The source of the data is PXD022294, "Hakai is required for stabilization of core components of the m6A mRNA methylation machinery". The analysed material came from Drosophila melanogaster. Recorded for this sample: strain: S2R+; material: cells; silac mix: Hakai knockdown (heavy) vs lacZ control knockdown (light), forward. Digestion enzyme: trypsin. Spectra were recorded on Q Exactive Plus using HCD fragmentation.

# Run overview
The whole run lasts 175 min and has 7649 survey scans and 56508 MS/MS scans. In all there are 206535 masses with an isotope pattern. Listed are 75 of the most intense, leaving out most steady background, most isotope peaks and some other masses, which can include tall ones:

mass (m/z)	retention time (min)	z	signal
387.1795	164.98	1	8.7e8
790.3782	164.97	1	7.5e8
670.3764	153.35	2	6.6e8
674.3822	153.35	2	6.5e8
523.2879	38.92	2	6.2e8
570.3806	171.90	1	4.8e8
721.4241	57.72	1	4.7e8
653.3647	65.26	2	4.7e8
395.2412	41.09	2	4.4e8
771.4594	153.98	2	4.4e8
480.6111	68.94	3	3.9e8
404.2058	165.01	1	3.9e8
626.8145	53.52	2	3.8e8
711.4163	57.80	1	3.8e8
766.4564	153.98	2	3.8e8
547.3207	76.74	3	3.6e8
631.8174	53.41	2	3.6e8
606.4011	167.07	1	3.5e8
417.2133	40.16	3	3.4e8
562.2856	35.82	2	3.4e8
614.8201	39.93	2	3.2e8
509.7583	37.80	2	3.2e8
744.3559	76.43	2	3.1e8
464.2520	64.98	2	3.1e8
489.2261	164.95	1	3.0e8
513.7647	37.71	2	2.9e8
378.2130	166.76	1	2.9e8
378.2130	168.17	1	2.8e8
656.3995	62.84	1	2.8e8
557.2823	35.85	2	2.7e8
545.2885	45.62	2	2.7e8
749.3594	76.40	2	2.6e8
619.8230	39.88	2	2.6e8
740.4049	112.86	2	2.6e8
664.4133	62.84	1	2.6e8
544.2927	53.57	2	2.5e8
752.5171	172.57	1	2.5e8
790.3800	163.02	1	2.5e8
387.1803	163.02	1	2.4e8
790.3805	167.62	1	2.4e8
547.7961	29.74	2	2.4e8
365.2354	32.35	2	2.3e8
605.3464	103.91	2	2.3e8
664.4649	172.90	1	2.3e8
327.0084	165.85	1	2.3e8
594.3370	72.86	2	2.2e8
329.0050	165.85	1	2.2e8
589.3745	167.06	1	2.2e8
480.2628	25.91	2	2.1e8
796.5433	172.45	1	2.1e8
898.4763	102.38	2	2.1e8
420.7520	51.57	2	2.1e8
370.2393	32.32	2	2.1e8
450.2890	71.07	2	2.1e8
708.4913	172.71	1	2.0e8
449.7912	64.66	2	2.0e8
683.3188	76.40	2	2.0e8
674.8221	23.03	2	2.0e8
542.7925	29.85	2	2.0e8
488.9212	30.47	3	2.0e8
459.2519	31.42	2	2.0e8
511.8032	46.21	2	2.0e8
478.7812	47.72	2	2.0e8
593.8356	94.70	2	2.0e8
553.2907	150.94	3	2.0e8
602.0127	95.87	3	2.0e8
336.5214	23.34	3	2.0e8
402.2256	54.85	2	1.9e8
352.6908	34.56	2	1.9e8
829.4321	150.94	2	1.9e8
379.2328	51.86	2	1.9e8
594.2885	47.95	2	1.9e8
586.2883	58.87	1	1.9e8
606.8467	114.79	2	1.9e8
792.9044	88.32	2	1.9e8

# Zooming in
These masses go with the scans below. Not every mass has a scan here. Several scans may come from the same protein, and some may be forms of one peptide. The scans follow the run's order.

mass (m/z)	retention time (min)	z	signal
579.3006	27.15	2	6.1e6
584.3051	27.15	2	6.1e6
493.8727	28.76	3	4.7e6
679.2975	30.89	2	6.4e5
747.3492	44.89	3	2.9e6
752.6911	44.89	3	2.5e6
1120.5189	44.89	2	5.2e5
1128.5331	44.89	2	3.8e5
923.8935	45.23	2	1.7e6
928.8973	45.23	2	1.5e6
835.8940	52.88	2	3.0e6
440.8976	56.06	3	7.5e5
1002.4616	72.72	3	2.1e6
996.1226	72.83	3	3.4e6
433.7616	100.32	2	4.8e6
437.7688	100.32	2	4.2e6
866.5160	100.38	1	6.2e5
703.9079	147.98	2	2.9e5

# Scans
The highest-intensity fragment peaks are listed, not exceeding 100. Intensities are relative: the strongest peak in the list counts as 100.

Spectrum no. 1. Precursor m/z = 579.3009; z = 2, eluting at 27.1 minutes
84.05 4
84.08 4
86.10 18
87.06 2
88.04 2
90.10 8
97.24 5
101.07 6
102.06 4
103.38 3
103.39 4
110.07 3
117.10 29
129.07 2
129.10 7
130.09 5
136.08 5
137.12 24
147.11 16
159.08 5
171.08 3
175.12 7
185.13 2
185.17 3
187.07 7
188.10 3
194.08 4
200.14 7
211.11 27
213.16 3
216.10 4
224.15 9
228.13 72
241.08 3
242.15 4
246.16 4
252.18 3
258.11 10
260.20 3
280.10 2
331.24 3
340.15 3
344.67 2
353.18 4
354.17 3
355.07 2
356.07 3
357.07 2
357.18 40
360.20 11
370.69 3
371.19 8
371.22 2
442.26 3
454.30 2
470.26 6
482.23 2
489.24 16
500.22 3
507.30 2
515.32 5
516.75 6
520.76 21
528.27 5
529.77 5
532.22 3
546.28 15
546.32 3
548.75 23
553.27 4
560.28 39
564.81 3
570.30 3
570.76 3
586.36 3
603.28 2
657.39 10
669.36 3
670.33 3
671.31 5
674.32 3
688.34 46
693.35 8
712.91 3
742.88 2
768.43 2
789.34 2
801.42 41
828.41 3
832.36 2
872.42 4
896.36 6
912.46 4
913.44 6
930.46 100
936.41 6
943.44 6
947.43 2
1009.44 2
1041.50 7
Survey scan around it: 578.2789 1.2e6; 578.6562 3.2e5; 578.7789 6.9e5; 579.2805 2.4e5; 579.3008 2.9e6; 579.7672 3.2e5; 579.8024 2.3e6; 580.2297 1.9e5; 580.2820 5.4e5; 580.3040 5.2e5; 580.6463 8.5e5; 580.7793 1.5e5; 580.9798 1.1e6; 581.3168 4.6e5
Best match: VQELQAENAR - 99%
From: FI20216p1 (i207, Q9W550)
Annotated peaks:
84.05	imm E-H2O
86.10	imm L/I
87.06	imm N
101.07	imm Q
102.06	imm E
175.12	y1
200.14	a2
211.11	b2-NH3
228.13	b2
242.15	int. LQ
246.16	y2
258.11	int. QE
340.15	b3-NH3
344.67	y6 2+
353.18	int. QEL-H2O
357.18	b3
360.20	y3
371.19	int. QEL
442.26	a4
470.26	b4
489.24	y4
520.76	y9-H2O 2+
529.77	y9 2+
560.28	y5
570.30	prec-H2O 2+
669.36	b6
670.33	y6-H2O
671.31	y6-NH3
688.34	y6
801.42	y7
913.44	y8-NH3
930.46	y8
1041.50	y9-NH3

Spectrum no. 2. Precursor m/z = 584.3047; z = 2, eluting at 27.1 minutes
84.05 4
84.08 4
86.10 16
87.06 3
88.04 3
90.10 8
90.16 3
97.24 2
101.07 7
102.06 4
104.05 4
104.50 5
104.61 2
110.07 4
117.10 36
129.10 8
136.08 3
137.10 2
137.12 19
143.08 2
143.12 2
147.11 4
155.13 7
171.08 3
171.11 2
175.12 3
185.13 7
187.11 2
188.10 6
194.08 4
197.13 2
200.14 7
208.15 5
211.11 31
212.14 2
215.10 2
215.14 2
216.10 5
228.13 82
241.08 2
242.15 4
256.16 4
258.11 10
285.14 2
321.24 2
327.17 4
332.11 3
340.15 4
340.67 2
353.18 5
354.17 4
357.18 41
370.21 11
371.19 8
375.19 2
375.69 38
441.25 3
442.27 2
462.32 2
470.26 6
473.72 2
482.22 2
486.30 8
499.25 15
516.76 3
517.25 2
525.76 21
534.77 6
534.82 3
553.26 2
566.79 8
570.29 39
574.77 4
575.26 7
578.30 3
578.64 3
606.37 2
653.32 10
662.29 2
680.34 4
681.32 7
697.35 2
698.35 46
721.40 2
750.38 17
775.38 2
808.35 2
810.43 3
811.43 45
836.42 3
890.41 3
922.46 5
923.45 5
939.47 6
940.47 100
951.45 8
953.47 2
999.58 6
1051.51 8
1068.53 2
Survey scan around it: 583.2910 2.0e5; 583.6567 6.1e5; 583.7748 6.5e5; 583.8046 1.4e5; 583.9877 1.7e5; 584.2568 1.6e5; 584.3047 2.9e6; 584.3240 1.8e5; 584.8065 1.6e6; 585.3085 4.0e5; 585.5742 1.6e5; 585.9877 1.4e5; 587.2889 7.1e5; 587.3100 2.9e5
Relative to scan 1, this peptide measures about 10.01 Da heavier. Recurring here: that scan's b2, b3 and b4. Shifted by that mass: that scan's y1 to 185.13, y2 to 256.16, y3 to 370.21, y4 to 499.25, y5 to 570.29.
Best match: VQELQAENAR(+10.01) - 99%
From: FI20216p1 (i207, Q9W550)
Annotated peaks:
84.05	imm E-H2O
86.10	imm L/I
87.06	imm N
101.07	imm Q
102.06	imm E
185.13	y1
200.14	a2
211.11	b2-NH3
228.13	b2
242.15	int. LQ
256.16	y2
258.11	int. QE
340.15	b3-NH3
340.67	y6-H2O 2+
353.18	y3-NH3
357.18	b3
370.21	y3
371.19	int. QEL
442.27	a4
470.26	b4
482.22	y4-NH3
499.25	y4
525.76	y9-H2O 2+
534.77	y9 2+
553.26	y5-NH3
570.29	y5
680.34	y6-H2O
681.32	y6-NH3
698.35	y6
811.43	y7
922.46	y8-H2O
923.45	y8-NH3
940.47	y8
1051.51	y9-NH3
1068.53	y9

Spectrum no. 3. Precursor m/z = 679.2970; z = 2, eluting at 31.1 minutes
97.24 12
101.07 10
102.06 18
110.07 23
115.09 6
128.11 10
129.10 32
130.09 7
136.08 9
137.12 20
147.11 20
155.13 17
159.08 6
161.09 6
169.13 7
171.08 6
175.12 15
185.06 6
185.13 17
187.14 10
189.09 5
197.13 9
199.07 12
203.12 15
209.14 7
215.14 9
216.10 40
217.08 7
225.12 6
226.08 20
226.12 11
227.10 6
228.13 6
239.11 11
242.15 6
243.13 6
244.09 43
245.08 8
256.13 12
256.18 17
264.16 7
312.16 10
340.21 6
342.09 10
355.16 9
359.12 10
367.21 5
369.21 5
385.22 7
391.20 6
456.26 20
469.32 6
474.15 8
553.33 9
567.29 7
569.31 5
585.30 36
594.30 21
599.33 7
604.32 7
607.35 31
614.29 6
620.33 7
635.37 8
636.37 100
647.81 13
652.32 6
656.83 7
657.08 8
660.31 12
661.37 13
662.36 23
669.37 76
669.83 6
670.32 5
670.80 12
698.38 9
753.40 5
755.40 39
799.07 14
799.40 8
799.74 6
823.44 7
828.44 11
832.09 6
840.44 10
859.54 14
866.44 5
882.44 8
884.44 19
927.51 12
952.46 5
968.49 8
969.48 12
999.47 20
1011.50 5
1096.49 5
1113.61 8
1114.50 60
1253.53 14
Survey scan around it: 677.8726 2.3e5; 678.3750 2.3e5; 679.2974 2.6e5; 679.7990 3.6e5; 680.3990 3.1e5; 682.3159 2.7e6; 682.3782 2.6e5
Best match: NEDDEGIEAETK(+8.01) - 99%
From: FI20216p1 (i207, Q9W550)
Annotated peaks:
102.06	imm E
137.12	y1-H2O
155.13	y1
216.10	a2
226.08	b2-H2O
244.09	b2
256.18	y2
342.09	b3-NH3
359.12	b3
367.21	y3-H2O
385.22	y3
456.26	y4
474.15	b4
567.29	y5-H2O
585.30	y5
698.38	y6
755.40	y7
866.44	y8-H2O
884.44	y8
999.47	y9
1096.49	y10-H2O
1114.50	y10

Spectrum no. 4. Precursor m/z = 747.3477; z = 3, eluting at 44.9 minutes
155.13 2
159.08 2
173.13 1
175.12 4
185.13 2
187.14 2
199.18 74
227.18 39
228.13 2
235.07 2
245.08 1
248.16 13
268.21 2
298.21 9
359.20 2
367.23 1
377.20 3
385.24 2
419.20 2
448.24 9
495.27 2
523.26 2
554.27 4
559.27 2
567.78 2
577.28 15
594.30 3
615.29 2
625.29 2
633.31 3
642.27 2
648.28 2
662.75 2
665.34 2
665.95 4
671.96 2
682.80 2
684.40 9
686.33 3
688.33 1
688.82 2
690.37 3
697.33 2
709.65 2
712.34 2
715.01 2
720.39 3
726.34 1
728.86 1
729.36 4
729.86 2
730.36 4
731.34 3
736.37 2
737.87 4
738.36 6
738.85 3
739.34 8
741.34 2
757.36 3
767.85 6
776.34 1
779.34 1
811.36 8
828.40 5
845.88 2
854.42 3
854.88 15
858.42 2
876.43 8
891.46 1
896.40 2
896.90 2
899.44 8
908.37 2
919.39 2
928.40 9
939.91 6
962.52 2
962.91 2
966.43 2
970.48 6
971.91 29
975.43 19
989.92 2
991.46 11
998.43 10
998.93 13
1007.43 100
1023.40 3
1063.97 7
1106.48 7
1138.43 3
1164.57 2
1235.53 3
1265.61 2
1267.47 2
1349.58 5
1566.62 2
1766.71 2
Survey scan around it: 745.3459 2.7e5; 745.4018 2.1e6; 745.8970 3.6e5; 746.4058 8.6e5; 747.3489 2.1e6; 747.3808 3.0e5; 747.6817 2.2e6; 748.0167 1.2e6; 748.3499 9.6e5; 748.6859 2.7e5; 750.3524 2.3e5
Best match: LIASM(+15.99)SSGKNEDDEGIEAETK - 99%
From: FI20216p1 (i207, Q9W550)
Annotated peaks:
159.08	int. AS
185.13	int. IA
199.18	a2
227.18	b2
235.07	int. SM(+15.99)
245.08	int. ED
248.16	y2
298.21	b3
359.20	y3-H2O
367.23	b4-H2O
377.20	y3
385.24	b4
419.20	int. IASM(+15.99)
448.24	y4
559.27	y5-H2O
567.78	b11 2+
577.28	y5
625.29	b12 2+
648.28	y18 3+
671.96	y19 3+
682.80	b13 2+
688.33	b7-H2O
690.37	y6
709.65	y20 3+
730.36	y7-NH3
739.34	y13 2+
741.34	prec-H2O 3+
767.85	y14 2+
811.36	y15 2+
845.88	y16-H2O 2+
854.88	y16 2+
858.42	y8-H2O
876.43	y8
891.46	b9
896.40	y17-CH4SO 2+
896.90	b17 2+
919.39	y17-H2O 2+
928.40	y17 2+
939.91	y18-CH4SO 2+
962.91	y18-H2O 2+
971.91	y18 2+
975.43	y19-CH4SO 2+
991.46	y9
998.43	y19-H2O 2+
998.93	y19-NH3 2+
1007.43	y19 2+
1063.97	y20 2+
1106.48	y10
1235.53	y11
1349.58	y12

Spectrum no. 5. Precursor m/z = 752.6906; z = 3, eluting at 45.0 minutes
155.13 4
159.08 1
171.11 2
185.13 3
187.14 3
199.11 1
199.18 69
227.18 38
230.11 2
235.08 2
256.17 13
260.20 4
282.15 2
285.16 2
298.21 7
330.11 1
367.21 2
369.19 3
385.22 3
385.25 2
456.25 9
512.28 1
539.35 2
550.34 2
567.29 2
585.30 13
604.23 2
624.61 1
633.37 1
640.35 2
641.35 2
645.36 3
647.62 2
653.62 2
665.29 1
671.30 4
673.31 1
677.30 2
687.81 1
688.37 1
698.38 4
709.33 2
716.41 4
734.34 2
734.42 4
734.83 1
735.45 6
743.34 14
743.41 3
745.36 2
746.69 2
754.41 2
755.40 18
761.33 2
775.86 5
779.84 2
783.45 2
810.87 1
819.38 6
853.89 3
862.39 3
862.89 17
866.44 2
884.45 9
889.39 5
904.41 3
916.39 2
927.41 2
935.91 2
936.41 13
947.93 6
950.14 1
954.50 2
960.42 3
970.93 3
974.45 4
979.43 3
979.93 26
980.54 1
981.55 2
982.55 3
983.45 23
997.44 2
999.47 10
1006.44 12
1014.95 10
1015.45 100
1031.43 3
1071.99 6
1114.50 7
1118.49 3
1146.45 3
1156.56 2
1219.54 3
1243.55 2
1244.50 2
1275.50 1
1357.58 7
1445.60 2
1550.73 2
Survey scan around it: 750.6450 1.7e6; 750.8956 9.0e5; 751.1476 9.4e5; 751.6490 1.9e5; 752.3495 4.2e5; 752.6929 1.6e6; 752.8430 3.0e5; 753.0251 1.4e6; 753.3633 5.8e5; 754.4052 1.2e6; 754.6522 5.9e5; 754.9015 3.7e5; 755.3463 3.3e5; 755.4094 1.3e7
Against scan 4, the neutral mass is about 16.03 Da heavier. Recurring here: that scan's b2, b3 and b4. Moved by the same mass, divided by the ion's charge: that scan's y14 2+ to 775.86, y15 2+ to 819.38, y16 2+ to 862.89, y18 2+ to 979.93, y18 3+ to 653.62.
Best match: LIASM(+15.99)SSGK(+8.01)NEDDEGIEAETK(+8.01) - 99%
From: FI20216p1 (i207, Q9W550)
Annotated peaks:
155.13	y1
159.08	int. AS
171.11	int. GI
185.13	int. IA
199.18	a2
227.18	b2
235.08	int. SM(+15.99)
256.17	y2
298.21	b3
367.21	y3-H2O
385.22	y3
385.25	b4
456.25	y4
567.29	y5-H2O
585.30	y5
653.62	y18 3+
677.30	y19 3+
698.38	y6
746.69	prec-H2O 3+
755.40	y7
775.86	y14 2+
779.84	b15 2+
810.87	y15-NH3 2+
819.38	y15 2+
853.89	y16-H2O 2+
862.89	y16 2+
866.44	y8-H2O
884.45	y8
947.93	y18-CH4SO 2+
970.93	y18-H2O 2+
979.93	y18 2+
983.45	y19-CH4SO 2+
999.47	y9
1006.44	y19-H2O 2+
1015.45	y19 2+
1071.99	y20 2+
1114.50	y10
1243.55	y11
1357.58	y12
1550.73	y14

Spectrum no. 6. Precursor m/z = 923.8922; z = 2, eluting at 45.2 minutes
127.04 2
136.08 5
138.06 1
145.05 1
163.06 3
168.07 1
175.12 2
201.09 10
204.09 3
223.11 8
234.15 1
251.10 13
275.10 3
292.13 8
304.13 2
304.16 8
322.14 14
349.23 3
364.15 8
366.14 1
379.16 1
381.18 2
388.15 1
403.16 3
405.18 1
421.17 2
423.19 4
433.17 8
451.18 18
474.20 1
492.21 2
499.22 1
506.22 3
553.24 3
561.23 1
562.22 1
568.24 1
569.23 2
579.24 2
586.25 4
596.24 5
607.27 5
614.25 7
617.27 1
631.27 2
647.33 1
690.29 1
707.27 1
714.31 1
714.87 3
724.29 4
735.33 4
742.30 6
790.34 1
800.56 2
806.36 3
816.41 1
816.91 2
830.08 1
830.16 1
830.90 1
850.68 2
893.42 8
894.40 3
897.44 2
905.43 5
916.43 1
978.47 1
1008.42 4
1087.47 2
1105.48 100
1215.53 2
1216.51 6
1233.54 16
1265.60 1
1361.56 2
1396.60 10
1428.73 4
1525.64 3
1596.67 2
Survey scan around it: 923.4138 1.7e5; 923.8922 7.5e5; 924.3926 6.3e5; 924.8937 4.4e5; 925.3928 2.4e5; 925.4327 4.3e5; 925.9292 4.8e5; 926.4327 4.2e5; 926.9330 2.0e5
Best match: SYAEYQPDSAQTSDER - 99%
From: FI20216p1 (i207, Q9W550)
Annotated peaks:
136.08	imm Y
175.12	y1
201.09	int. AE
223.11	a2
251.10	b2
292.13	int. YQ
304.13	b3-H2O
304.16	y2
322.14	b3
364.15	int. YAE
403.16	int. EYQ-H2O
421.17	int. EYQ
423.19	a4
433.17	b4-H2O
451.18	b4
492.21	int. AEYQ
499.22	int. PDSAQ
506.22	y4
553.24	y10 2+
586.25	a5
596.24	b5-H2O
607.27	y5
614.25	b5
617.27	y11 2+
690.29	y12-NH3 2+
714.31	a6
724.29	b6-H2O
735.33	y6
742.30	b6
790.34	y14-NH3 2+
806.36	y7
1008.42	y9
1087.47	y10-H2O
1105.48	y10
1215.53	y11-H2O
1216.51	y11-NH3
1233.54	y11
1396.60	y12
1525.64	y13
1596.67	y14

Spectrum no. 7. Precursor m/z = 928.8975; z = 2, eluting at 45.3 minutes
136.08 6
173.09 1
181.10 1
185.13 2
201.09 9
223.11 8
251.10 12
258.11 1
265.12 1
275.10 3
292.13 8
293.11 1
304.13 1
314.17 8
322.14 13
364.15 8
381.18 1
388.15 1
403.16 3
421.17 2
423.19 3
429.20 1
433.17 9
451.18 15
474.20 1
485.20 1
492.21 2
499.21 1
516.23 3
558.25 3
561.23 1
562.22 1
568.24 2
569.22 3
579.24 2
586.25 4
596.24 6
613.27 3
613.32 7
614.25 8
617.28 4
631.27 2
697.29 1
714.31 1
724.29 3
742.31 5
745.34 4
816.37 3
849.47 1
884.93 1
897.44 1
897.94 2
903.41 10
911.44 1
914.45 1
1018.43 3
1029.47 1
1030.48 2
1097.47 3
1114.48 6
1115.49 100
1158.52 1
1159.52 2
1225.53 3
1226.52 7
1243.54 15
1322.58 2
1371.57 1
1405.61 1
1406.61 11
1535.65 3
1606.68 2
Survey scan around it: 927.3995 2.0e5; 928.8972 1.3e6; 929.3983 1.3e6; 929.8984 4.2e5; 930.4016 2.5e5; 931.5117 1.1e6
Compared with scan 6, the neutral mass is about 10.01 Da heavier. Shared peaks include that scan's b2, b3, b4, b5 and b6. Moved by the same mass: scan 6's y1 to 185.13, y2 to 314.17, y4 to 516.23, y5 to 617.28, y6 to 745.34.
Best match: SYAEYQPDSAQTSDER(+10.01) - 99%
From: FI20216p1 (i207, Q9W550)
Annotated peaks:
136.08	imm Y
173.09	int. AE-CO
185.13	y1
201.09	int. AE
223.11	a2
251.10	b2
265.12	int. EY-CO
275.10	int. EY-H2O
292.13	int. YQ
293.11	int. EY
304.13	b3-H2O
314.17	y2
322.14	b3
364.15	int. YAE
403.16	int. EYQ-H2O
421.17	int. EYQ
423.19	a4
429.20	y3
433.17	b4-H2O
451.18	b4
492.21	int. AEYQ
499.21	int. PDSAQ
516.23	y4
558.25	y10 2+
586.25	a5
596.24	b5-H2O
613.27	y11-H2O 2+
614.25	b5
617.28	y5
714.31	a6
724.29	b6-H2O
742.31	b6
745.34	y6
816.37	y7
903.41	y8
1018.43	y9
1097.47	y10-H2O
1115.49	y10
1225.53	y11-H2O
1226.52	y11-NH3
1243.54	y11
1406.61	y12
1535.65	y13
1606.68	y14

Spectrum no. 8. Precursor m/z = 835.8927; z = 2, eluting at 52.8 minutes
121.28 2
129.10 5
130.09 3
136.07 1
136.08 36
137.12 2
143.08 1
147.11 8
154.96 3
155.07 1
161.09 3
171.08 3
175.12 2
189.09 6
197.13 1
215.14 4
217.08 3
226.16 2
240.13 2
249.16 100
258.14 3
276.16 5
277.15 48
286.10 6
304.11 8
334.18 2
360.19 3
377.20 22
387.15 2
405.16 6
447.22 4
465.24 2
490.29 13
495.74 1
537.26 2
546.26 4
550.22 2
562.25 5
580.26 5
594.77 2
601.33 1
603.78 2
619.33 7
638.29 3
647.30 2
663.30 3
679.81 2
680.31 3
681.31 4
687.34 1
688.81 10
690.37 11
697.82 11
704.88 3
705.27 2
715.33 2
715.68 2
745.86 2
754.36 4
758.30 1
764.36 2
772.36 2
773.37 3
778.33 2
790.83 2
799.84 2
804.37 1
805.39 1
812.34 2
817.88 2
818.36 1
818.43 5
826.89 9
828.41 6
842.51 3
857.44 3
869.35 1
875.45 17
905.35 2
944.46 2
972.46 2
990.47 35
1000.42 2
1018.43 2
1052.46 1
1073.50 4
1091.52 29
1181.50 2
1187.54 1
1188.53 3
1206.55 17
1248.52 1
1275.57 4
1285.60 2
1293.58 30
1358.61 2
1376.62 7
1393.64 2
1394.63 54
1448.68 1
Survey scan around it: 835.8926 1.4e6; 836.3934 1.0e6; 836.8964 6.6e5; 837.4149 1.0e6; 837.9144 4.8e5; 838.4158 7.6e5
Best match: YITSDTN(+0.98)GQAEITEK - 99%
From: FI20216p1 (i207, Q9W550)
Annotated peaks:
129.10	y1-H2O
130.09	y1-NH3
136.08	imm Y
147.11	y1
161.09	int. TS-CO
171.08	int. TS-H2O
189.09	int. TS
197.13	int. IT-H2O
215.14	int. IT
217.08	int. DT
249.16	a2
258.14	y2-H2O
276.16	y2
277.15	b2
286.10	int. TSD-H2O
304.11	int. TSD
360.19	b3-H2O
377.20	y3
405.16	int. TSDT
447.22	b4-H2O
465.24	b4
490.29	y4
495.74	y9 2+
537.26	y10-H2O 2+
546.26	y10 2+
562.25	b5-H2O
580.26	b5
594.77	y11-H2O 2+
601.33	y5-H2O
603.78	y11 2+
619.33	y5
638.29	y12-H2O 2+
647.30	y12 2+
663.30	b6-H2O
681.31	b6
688.81	y13-H2O 2+
690.37	y6
697.82	y13 2+
754.36	y14 2+
778.33	b7-H2O
818.43	y7
826.89	prec-H2O 2+
857.44	y8-H2O
875.45	y8
972.46	y9-H2O
990.47	y9
1052.46	b10
1073.50	y10-H2O
1091.52	y10
1181.50	b11
1188.53	y11-H2O
1206.55	y11
1275.57	y12-H2O
1293.58	y12
1376.62	y13-H2O
1394.63	y13

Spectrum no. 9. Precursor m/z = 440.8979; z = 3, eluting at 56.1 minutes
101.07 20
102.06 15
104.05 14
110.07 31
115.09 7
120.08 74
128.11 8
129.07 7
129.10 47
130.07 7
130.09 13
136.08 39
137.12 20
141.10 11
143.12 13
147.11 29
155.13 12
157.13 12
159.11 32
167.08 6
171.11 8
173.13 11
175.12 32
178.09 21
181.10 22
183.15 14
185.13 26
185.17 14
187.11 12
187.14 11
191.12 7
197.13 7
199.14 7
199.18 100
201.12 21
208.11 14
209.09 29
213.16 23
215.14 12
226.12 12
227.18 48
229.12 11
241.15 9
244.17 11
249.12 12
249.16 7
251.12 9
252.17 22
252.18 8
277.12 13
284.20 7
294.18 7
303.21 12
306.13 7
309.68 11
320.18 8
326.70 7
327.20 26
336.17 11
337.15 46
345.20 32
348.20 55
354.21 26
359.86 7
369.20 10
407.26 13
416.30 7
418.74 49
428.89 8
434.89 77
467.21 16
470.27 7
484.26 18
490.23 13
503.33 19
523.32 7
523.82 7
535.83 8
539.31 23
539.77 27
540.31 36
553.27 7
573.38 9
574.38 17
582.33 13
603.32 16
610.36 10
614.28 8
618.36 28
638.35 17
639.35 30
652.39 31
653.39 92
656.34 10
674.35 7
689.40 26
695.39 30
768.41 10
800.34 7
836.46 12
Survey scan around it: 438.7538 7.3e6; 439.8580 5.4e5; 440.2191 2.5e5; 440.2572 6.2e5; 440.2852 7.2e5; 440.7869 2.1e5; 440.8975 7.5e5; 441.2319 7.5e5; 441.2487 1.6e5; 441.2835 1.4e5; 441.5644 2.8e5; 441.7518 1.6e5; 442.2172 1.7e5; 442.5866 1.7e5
Best match: QPQMFADSLKR - 99%
From: FI20216p1 (i207, Q9W550)
Annotated peaks:
101.07	a1
104.05	imm M
120.08	imm F
175.12	y1
208.11	b2-H2O
209.09	b2-NH3
226.12	b2
252.17	y4 2+
303.21	y2
309.68	y5 2+
336.17	b3-H2O
337.15	b3-NH3
345.20	y6 2+
416.30	y3
418.74	y7 2+
434.89	prec-H2O 3+
467.21	b4-H2O
484.26	y8 2+
503.33	y4
539.77	y9-NH3 2+
614.28	b5-H2O
618.36	y5
689.40	y6
800.34	b7-H2O
836.46	y7

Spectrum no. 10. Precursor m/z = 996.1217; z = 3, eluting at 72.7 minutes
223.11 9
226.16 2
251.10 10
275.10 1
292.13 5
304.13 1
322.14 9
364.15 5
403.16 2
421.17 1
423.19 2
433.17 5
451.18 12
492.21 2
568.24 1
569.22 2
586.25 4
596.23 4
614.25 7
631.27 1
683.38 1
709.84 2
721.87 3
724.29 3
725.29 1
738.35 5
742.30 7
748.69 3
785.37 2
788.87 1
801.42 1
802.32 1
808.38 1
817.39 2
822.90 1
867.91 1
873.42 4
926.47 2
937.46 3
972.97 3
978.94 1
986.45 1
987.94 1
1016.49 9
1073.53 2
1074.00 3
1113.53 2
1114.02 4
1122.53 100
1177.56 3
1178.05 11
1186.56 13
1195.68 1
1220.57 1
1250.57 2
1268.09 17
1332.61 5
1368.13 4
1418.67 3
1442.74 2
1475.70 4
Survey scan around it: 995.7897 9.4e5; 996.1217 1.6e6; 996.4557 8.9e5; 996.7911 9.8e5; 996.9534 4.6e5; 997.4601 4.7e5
Best match: SYAEYQPDSAQTSDERVQELQAENAR at M+1 - 99%
From: FI20216p1 (i207, Q9W550)
Annotated peaks:
223.11	a2
251.10	b2
292.13	int. YQ
304.13	b3-H2O
322.14	b3
364.15	int. YAE
403.16	int. EYQ-H2O
421.17	int. EYQ
423.19	a4
433.17	b4-H2O
451.18	b4
492.21	int. AEYQ
586.25	a5
596.23	b5-H2O
614.25	b5
721.87	y12 2+
724.29	b6-H2O
742.30	b6
801.42	y7
822.90	y14 2+
873.42	y15 2+
937.46	y16 2+
972.97	y17 2+
1016.49	y18 2+
1074.00	y19 2+
1113.53	y20-H2O 2+
1114.02	y20-NH3 2+
1122.53	y20 2+
1177.56	y21-H2O 2+
1178.05	y21-NH3 2+
1186.56	y21 2+
1268.09	y22 2+
1332.61	y23 2+
1368.13	y24 2+
1442.74	y12

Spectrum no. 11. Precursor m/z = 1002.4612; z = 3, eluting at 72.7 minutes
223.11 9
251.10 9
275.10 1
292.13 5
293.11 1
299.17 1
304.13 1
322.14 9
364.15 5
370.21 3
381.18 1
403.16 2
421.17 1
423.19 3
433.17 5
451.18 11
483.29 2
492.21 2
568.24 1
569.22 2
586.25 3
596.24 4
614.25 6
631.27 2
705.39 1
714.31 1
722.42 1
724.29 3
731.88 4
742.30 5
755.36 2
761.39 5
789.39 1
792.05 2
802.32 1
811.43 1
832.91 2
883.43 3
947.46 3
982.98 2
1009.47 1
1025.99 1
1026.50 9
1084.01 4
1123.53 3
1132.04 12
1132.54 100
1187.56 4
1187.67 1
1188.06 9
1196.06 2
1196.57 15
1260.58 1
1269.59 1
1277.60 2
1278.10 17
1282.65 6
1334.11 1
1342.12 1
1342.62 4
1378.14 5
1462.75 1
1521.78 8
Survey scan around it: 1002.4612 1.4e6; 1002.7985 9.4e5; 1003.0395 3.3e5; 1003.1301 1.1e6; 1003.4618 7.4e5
Compared with scan 7, this peptide measures about 1148.58 Da heavier. The peaks in common include that scan's b2, b3, b4, b5 and b6. Shifted by that mass, divided by the ion's charge: scan 7's y2 to 1462.75 (y12 here), y10 2+ to 1132.54 (y20 2+ here).
Best match: SYAEYQPDSAQTSDER(+10.01)VQELQAENAR(+10.01) - 99%
From: FI20216p1 (i207, Q9W550)
Annotated peaks:
223.11	a2
251.10	b2
275.10	int. EY-H2O
292.13	int. YQ
293.11	int. EY
304.13	b3-H2O
322.14	b3
364.15	int. YAE
370.21	y3
403.16	int. EYQ-H2O
421.17	int. EYQ
423.19	a4
433.17	b4-H2O
451.18	b4
492.21	int. AEYQ
586.25	a5
596.24	b5-H2O
614.25	b5
714.31	a6
724.29	b6-H2O
731.88	y12 2+
742.30	b6
789.39	y13 2+
811.43	y7
832.91	y14 2+
883.43	y15 2+
947.46	y16 2+
982.98	y17 2+
1026.50	y18 2+
1084.01	y19 2+
1123.53	y20-H2O 2+
1132.54	y20 2+
1187.56	y21-H2O 2+
1188.06	y21-NH3 2+
1196.57	y21 2+
1269.59	y22-NH3 2+
1278.10	y22 2+
1334.11	y23-NH3 2+
1342.62	y23 2+
1378.14	y24 2+
1462.75	y12

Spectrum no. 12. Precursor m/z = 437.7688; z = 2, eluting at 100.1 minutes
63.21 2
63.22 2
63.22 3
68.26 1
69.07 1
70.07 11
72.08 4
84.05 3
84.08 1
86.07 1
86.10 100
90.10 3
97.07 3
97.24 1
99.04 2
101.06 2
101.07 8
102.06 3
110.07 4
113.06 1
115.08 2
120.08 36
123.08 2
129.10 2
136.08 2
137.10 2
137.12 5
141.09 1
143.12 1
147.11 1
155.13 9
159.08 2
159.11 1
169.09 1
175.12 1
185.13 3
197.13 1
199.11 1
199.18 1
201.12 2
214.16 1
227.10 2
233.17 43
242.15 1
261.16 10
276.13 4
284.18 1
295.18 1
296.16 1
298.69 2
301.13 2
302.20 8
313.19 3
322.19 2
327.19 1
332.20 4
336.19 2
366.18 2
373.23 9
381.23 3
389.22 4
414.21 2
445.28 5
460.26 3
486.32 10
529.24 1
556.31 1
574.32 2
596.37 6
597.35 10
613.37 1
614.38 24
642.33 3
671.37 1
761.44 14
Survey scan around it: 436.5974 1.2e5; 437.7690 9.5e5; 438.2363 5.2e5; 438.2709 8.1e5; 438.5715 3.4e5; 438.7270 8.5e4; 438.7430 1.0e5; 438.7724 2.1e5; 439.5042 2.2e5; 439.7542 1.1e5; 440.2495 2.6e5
Best match: LFQIAFK(+8.01) - 99%
From: FI20216p1 (i207, Q9W550)
Annotated peaks:
84.05	imm Q-NH3
86.10	imm L/I
101.07	imm Q
120.08	imm F
137.12	y1-H2O
155.13	y1
185.13	int. IA
214.16	int. QI-CO
233.17	a2
242.15	int. QI
261.16	b2
276.13	int. FQ
284.18	y2-H2O
302.20	y2
313.19	int. QIA
332.20	int. IAF
373.23	y3
381.23	y6 2+
389.22	b3
460.26	int. FQIA
486.32	y4
556.31	b5-NH3
597.35	y5-NH3
614.38	y5
761.44	y6

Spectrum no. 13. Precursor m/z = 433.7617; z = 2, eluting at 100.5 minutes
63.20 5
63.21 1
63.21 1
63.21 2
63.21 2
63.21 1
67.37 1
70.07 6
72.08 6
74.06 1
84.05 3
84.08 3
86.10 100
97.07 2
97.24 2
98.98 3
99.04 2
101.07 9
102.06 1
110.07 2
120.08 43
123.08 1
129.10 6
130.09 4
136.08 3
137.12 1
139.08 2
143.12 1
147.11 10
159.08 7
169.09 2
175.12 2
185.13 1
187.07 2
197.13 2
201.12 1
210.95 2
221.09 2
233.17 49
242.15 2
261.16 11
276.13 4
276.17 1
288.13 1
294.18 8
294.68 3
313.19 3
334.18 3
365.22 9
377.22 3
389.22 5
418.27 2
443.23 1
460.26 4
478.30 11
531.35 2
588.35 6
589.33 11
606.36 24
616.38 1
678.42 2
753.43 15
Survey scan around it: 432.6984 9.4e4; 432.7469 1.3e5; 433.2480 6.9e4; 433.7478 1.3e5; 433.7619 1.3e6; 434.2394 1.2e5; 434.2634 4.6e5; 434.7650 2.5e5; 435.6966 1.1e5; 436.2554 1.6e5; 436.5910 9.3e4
Compared with scan 12, this peptide measures about 8.01 Da lighter. Shared peaks include scan 12's b2 and b3. Moved by the same mass: that scan's y1 to 147.11, y2 to 294.18, y3 to 365.22, y4 to 478.30, y5 to 606.36.
Best match: LFQIAFK - 99%
From: FI20216p1 (i207, Q9W550)
Annotated peaks:
84.05	imm Q-NH3
84.08	imm K-NH3
86.10	imm L/I
101.07	imm Q
120.08	imm F
129.10	y1-H2O
130.09	y1-NH3
147.11	y1
185.13	int. IA
233.17	a2
242.15	int. QI
261.16	b2
276.13	int. FQ
276.17	y2-H2O
294.18	y2
313.19	int. QIA
365.22	y3
377.22	y6 2+
389.22	b3
460.26	int. FQIA
478.30	y4
589.33	y5-NH3
606.36	y5
753.43	y6

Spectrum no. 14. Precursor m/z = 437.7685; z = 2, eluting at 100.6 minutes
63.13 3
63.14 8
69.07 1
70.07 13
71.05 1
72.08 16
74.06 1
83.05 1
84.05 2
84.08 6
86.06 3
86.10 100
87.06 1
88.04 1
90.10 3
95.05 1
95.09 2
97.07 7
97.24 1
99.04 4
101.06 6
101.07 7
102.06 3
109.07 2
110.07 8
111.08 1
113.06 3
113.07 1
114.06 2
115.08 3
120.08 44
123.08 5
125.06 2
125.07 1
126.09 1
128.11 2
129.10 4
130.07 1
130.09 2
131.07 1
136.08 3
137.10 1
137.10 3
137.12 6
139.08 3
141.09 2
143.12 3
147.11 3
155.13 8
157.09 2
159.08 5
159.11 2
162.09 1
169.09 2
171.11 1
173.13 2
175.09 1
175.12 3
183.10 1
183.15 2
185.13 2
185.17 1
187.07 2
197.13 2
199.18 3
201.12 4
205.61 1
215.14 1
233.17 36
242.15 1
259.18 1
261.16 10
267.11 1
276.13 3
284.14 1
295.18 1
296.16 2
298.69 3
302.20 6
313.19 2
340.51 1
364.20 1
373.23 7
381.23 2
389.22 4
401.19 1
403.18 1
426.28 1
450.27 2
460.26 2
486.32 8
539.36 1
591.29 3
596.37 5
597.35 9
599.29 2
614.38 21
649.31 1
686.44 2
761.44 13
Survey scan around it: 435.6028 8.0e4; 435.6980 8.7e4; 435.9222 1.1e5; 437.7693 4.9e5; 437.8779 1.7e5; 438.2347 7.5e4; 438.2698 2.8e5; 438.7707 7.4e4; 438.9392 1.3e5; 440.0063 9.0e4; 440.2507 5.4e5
The same precursor as scan 12 and at about the same time. Recurring here: scan 12's b3, y1, y2, y3, y4, y5, y6 and y6 2+.
Best match: LFQIAFK(+8.01) - 99%
From: FI20216p1 (i207, Q9W550)
Annotated peaks:
84.05	imm Q-NH3
86.10	imm L/I
101.07	imm Q
120.08	imm F
137.12	y1-H2O
155.13	y1
185.13	int. IA
233.17	a2
242.15	int. QI
261.16	b2
276.13	int. FQ
302.20	y2
313.19	int. QIA
373.23	y3
381.23	y6 2+
389.22	b3
460.26	int. FQIA
486.32	y4
597.35	y5-NH3
614.38	y5
761.44	y6

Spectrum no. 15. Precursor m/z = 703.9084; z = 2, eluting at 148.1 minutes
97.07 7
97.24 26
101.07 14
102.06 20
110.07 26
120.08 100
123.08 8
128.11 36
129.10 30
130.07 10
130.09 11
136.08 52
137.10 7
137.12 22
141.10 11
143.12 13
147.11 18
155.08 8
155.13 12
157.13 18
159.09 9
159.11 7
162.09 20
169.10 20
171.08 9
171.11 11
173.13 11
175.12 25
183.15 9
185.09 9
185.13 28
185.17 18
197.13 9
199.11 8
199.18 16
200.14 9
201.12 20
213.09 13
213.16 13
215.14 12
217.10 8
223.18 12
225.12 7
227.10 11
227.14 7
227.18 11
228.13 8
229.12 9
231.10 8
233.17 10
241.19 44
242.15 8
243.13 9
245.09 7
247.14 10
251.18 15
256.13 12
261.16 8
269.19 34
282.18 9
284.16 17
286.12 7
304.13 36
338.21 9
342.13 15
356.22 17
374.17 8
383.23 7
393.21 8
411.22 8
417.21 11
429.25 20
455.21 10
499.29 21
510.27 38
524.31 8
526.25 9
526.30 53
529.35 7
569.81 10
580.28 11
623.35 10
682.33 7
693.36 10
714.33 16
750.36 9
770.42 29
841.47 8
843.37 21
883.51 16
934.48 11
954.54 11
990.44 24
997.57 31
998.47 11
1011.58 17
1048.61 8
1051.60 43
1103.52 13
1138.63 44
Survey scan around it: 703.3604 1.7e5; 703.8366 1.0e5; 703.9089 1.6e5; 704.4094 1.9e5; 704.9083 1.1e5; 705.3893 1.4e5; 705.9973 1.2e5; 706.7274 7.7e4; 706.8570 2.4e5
Best match: (+42.01)-LLSPAIFLPEHK - 80%
From: FI20216p1 (i207, Q9W550), if the peptide is right
Annotated peaks:
102.06	imm E
110.07	imm H
120.08	imm F
128.11	a1
129.10	y1-H2O
130.09	y1-NH3
147.11	y1
241.19	a2
251.18	b2-H2O
256.13	int. SPA
269.19	b2
282.18	int. PAI
338.21	b3-H2O
356.22	b3
429.25	int. PAIF
510.27	y4
524.31	b5
526.30	y9 2+
569.81	y10 2+
623.35	y5
770.42	y6
883.51	y7
954.54	y8
1051.60	y9
1138.63	y10

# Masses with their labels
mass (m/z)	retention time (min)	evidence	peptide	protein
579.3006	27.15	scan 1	VQELQAENAR	i207
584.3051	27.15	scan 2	VQELQAENAR(+10.01)	i207
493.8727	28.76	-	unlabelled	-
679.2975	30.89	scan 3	NEDDEGIEAETK(+8.01)	i207
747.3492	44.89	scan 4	LIASM(+15.99)SSGKNEDDEGIEAETK	i207
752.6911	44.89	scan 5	LIASM(+15.99)SSGK(+8.01)NEDDEGIEAETK(+8.01)	i207
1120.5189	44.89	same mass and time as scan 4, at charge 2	LIASM(+15.99)SSGKNEDDEGIEAETK	i207
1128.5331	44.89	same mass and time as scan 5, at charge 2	LIASM(+15.99)SSGK(+8.01)NEDDEGIEAETK(+8.01)	i207
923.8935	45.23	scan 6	SYAEYQPDSAQTSDER	i207
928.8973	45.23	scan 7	SYAEYQPDSAQTSDER(+10.01)	i207
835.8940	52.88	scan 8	YITSDTN(+0.98)GQAEITEK	i207
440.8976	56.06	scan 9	QPQMFADSLKR	i207
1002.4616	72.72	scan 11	SYAEYQPDSAQTSDER(+10.01)VQELQAENAR(+10.01)	i207
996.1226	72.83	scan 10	SYAEYQPDSAQTSDERVQELQAENAR at M+1	i207
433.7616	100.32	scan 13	LFQIAFK	i207
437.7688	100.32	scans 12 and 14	LFQIAFK(+8.01)	i207
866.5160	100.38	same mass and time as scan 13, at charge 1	LFQIAFK	i207
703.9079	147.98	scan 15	(+42.01)-LLSPAIFLPEHK (uncertain)	i207, if the peptide is right

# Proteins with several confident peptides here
- Scans 1, 2, 3, 4, 5, 6, 7, 8, 9, 10, 11, 12, 13 and 14: 8 peptides of FI20216p1 (i207, Q9W550). These scans cover residues 338-348, 392-412, 443-468 and 476-497 of its 506 residues. Scan 15 may belong here too.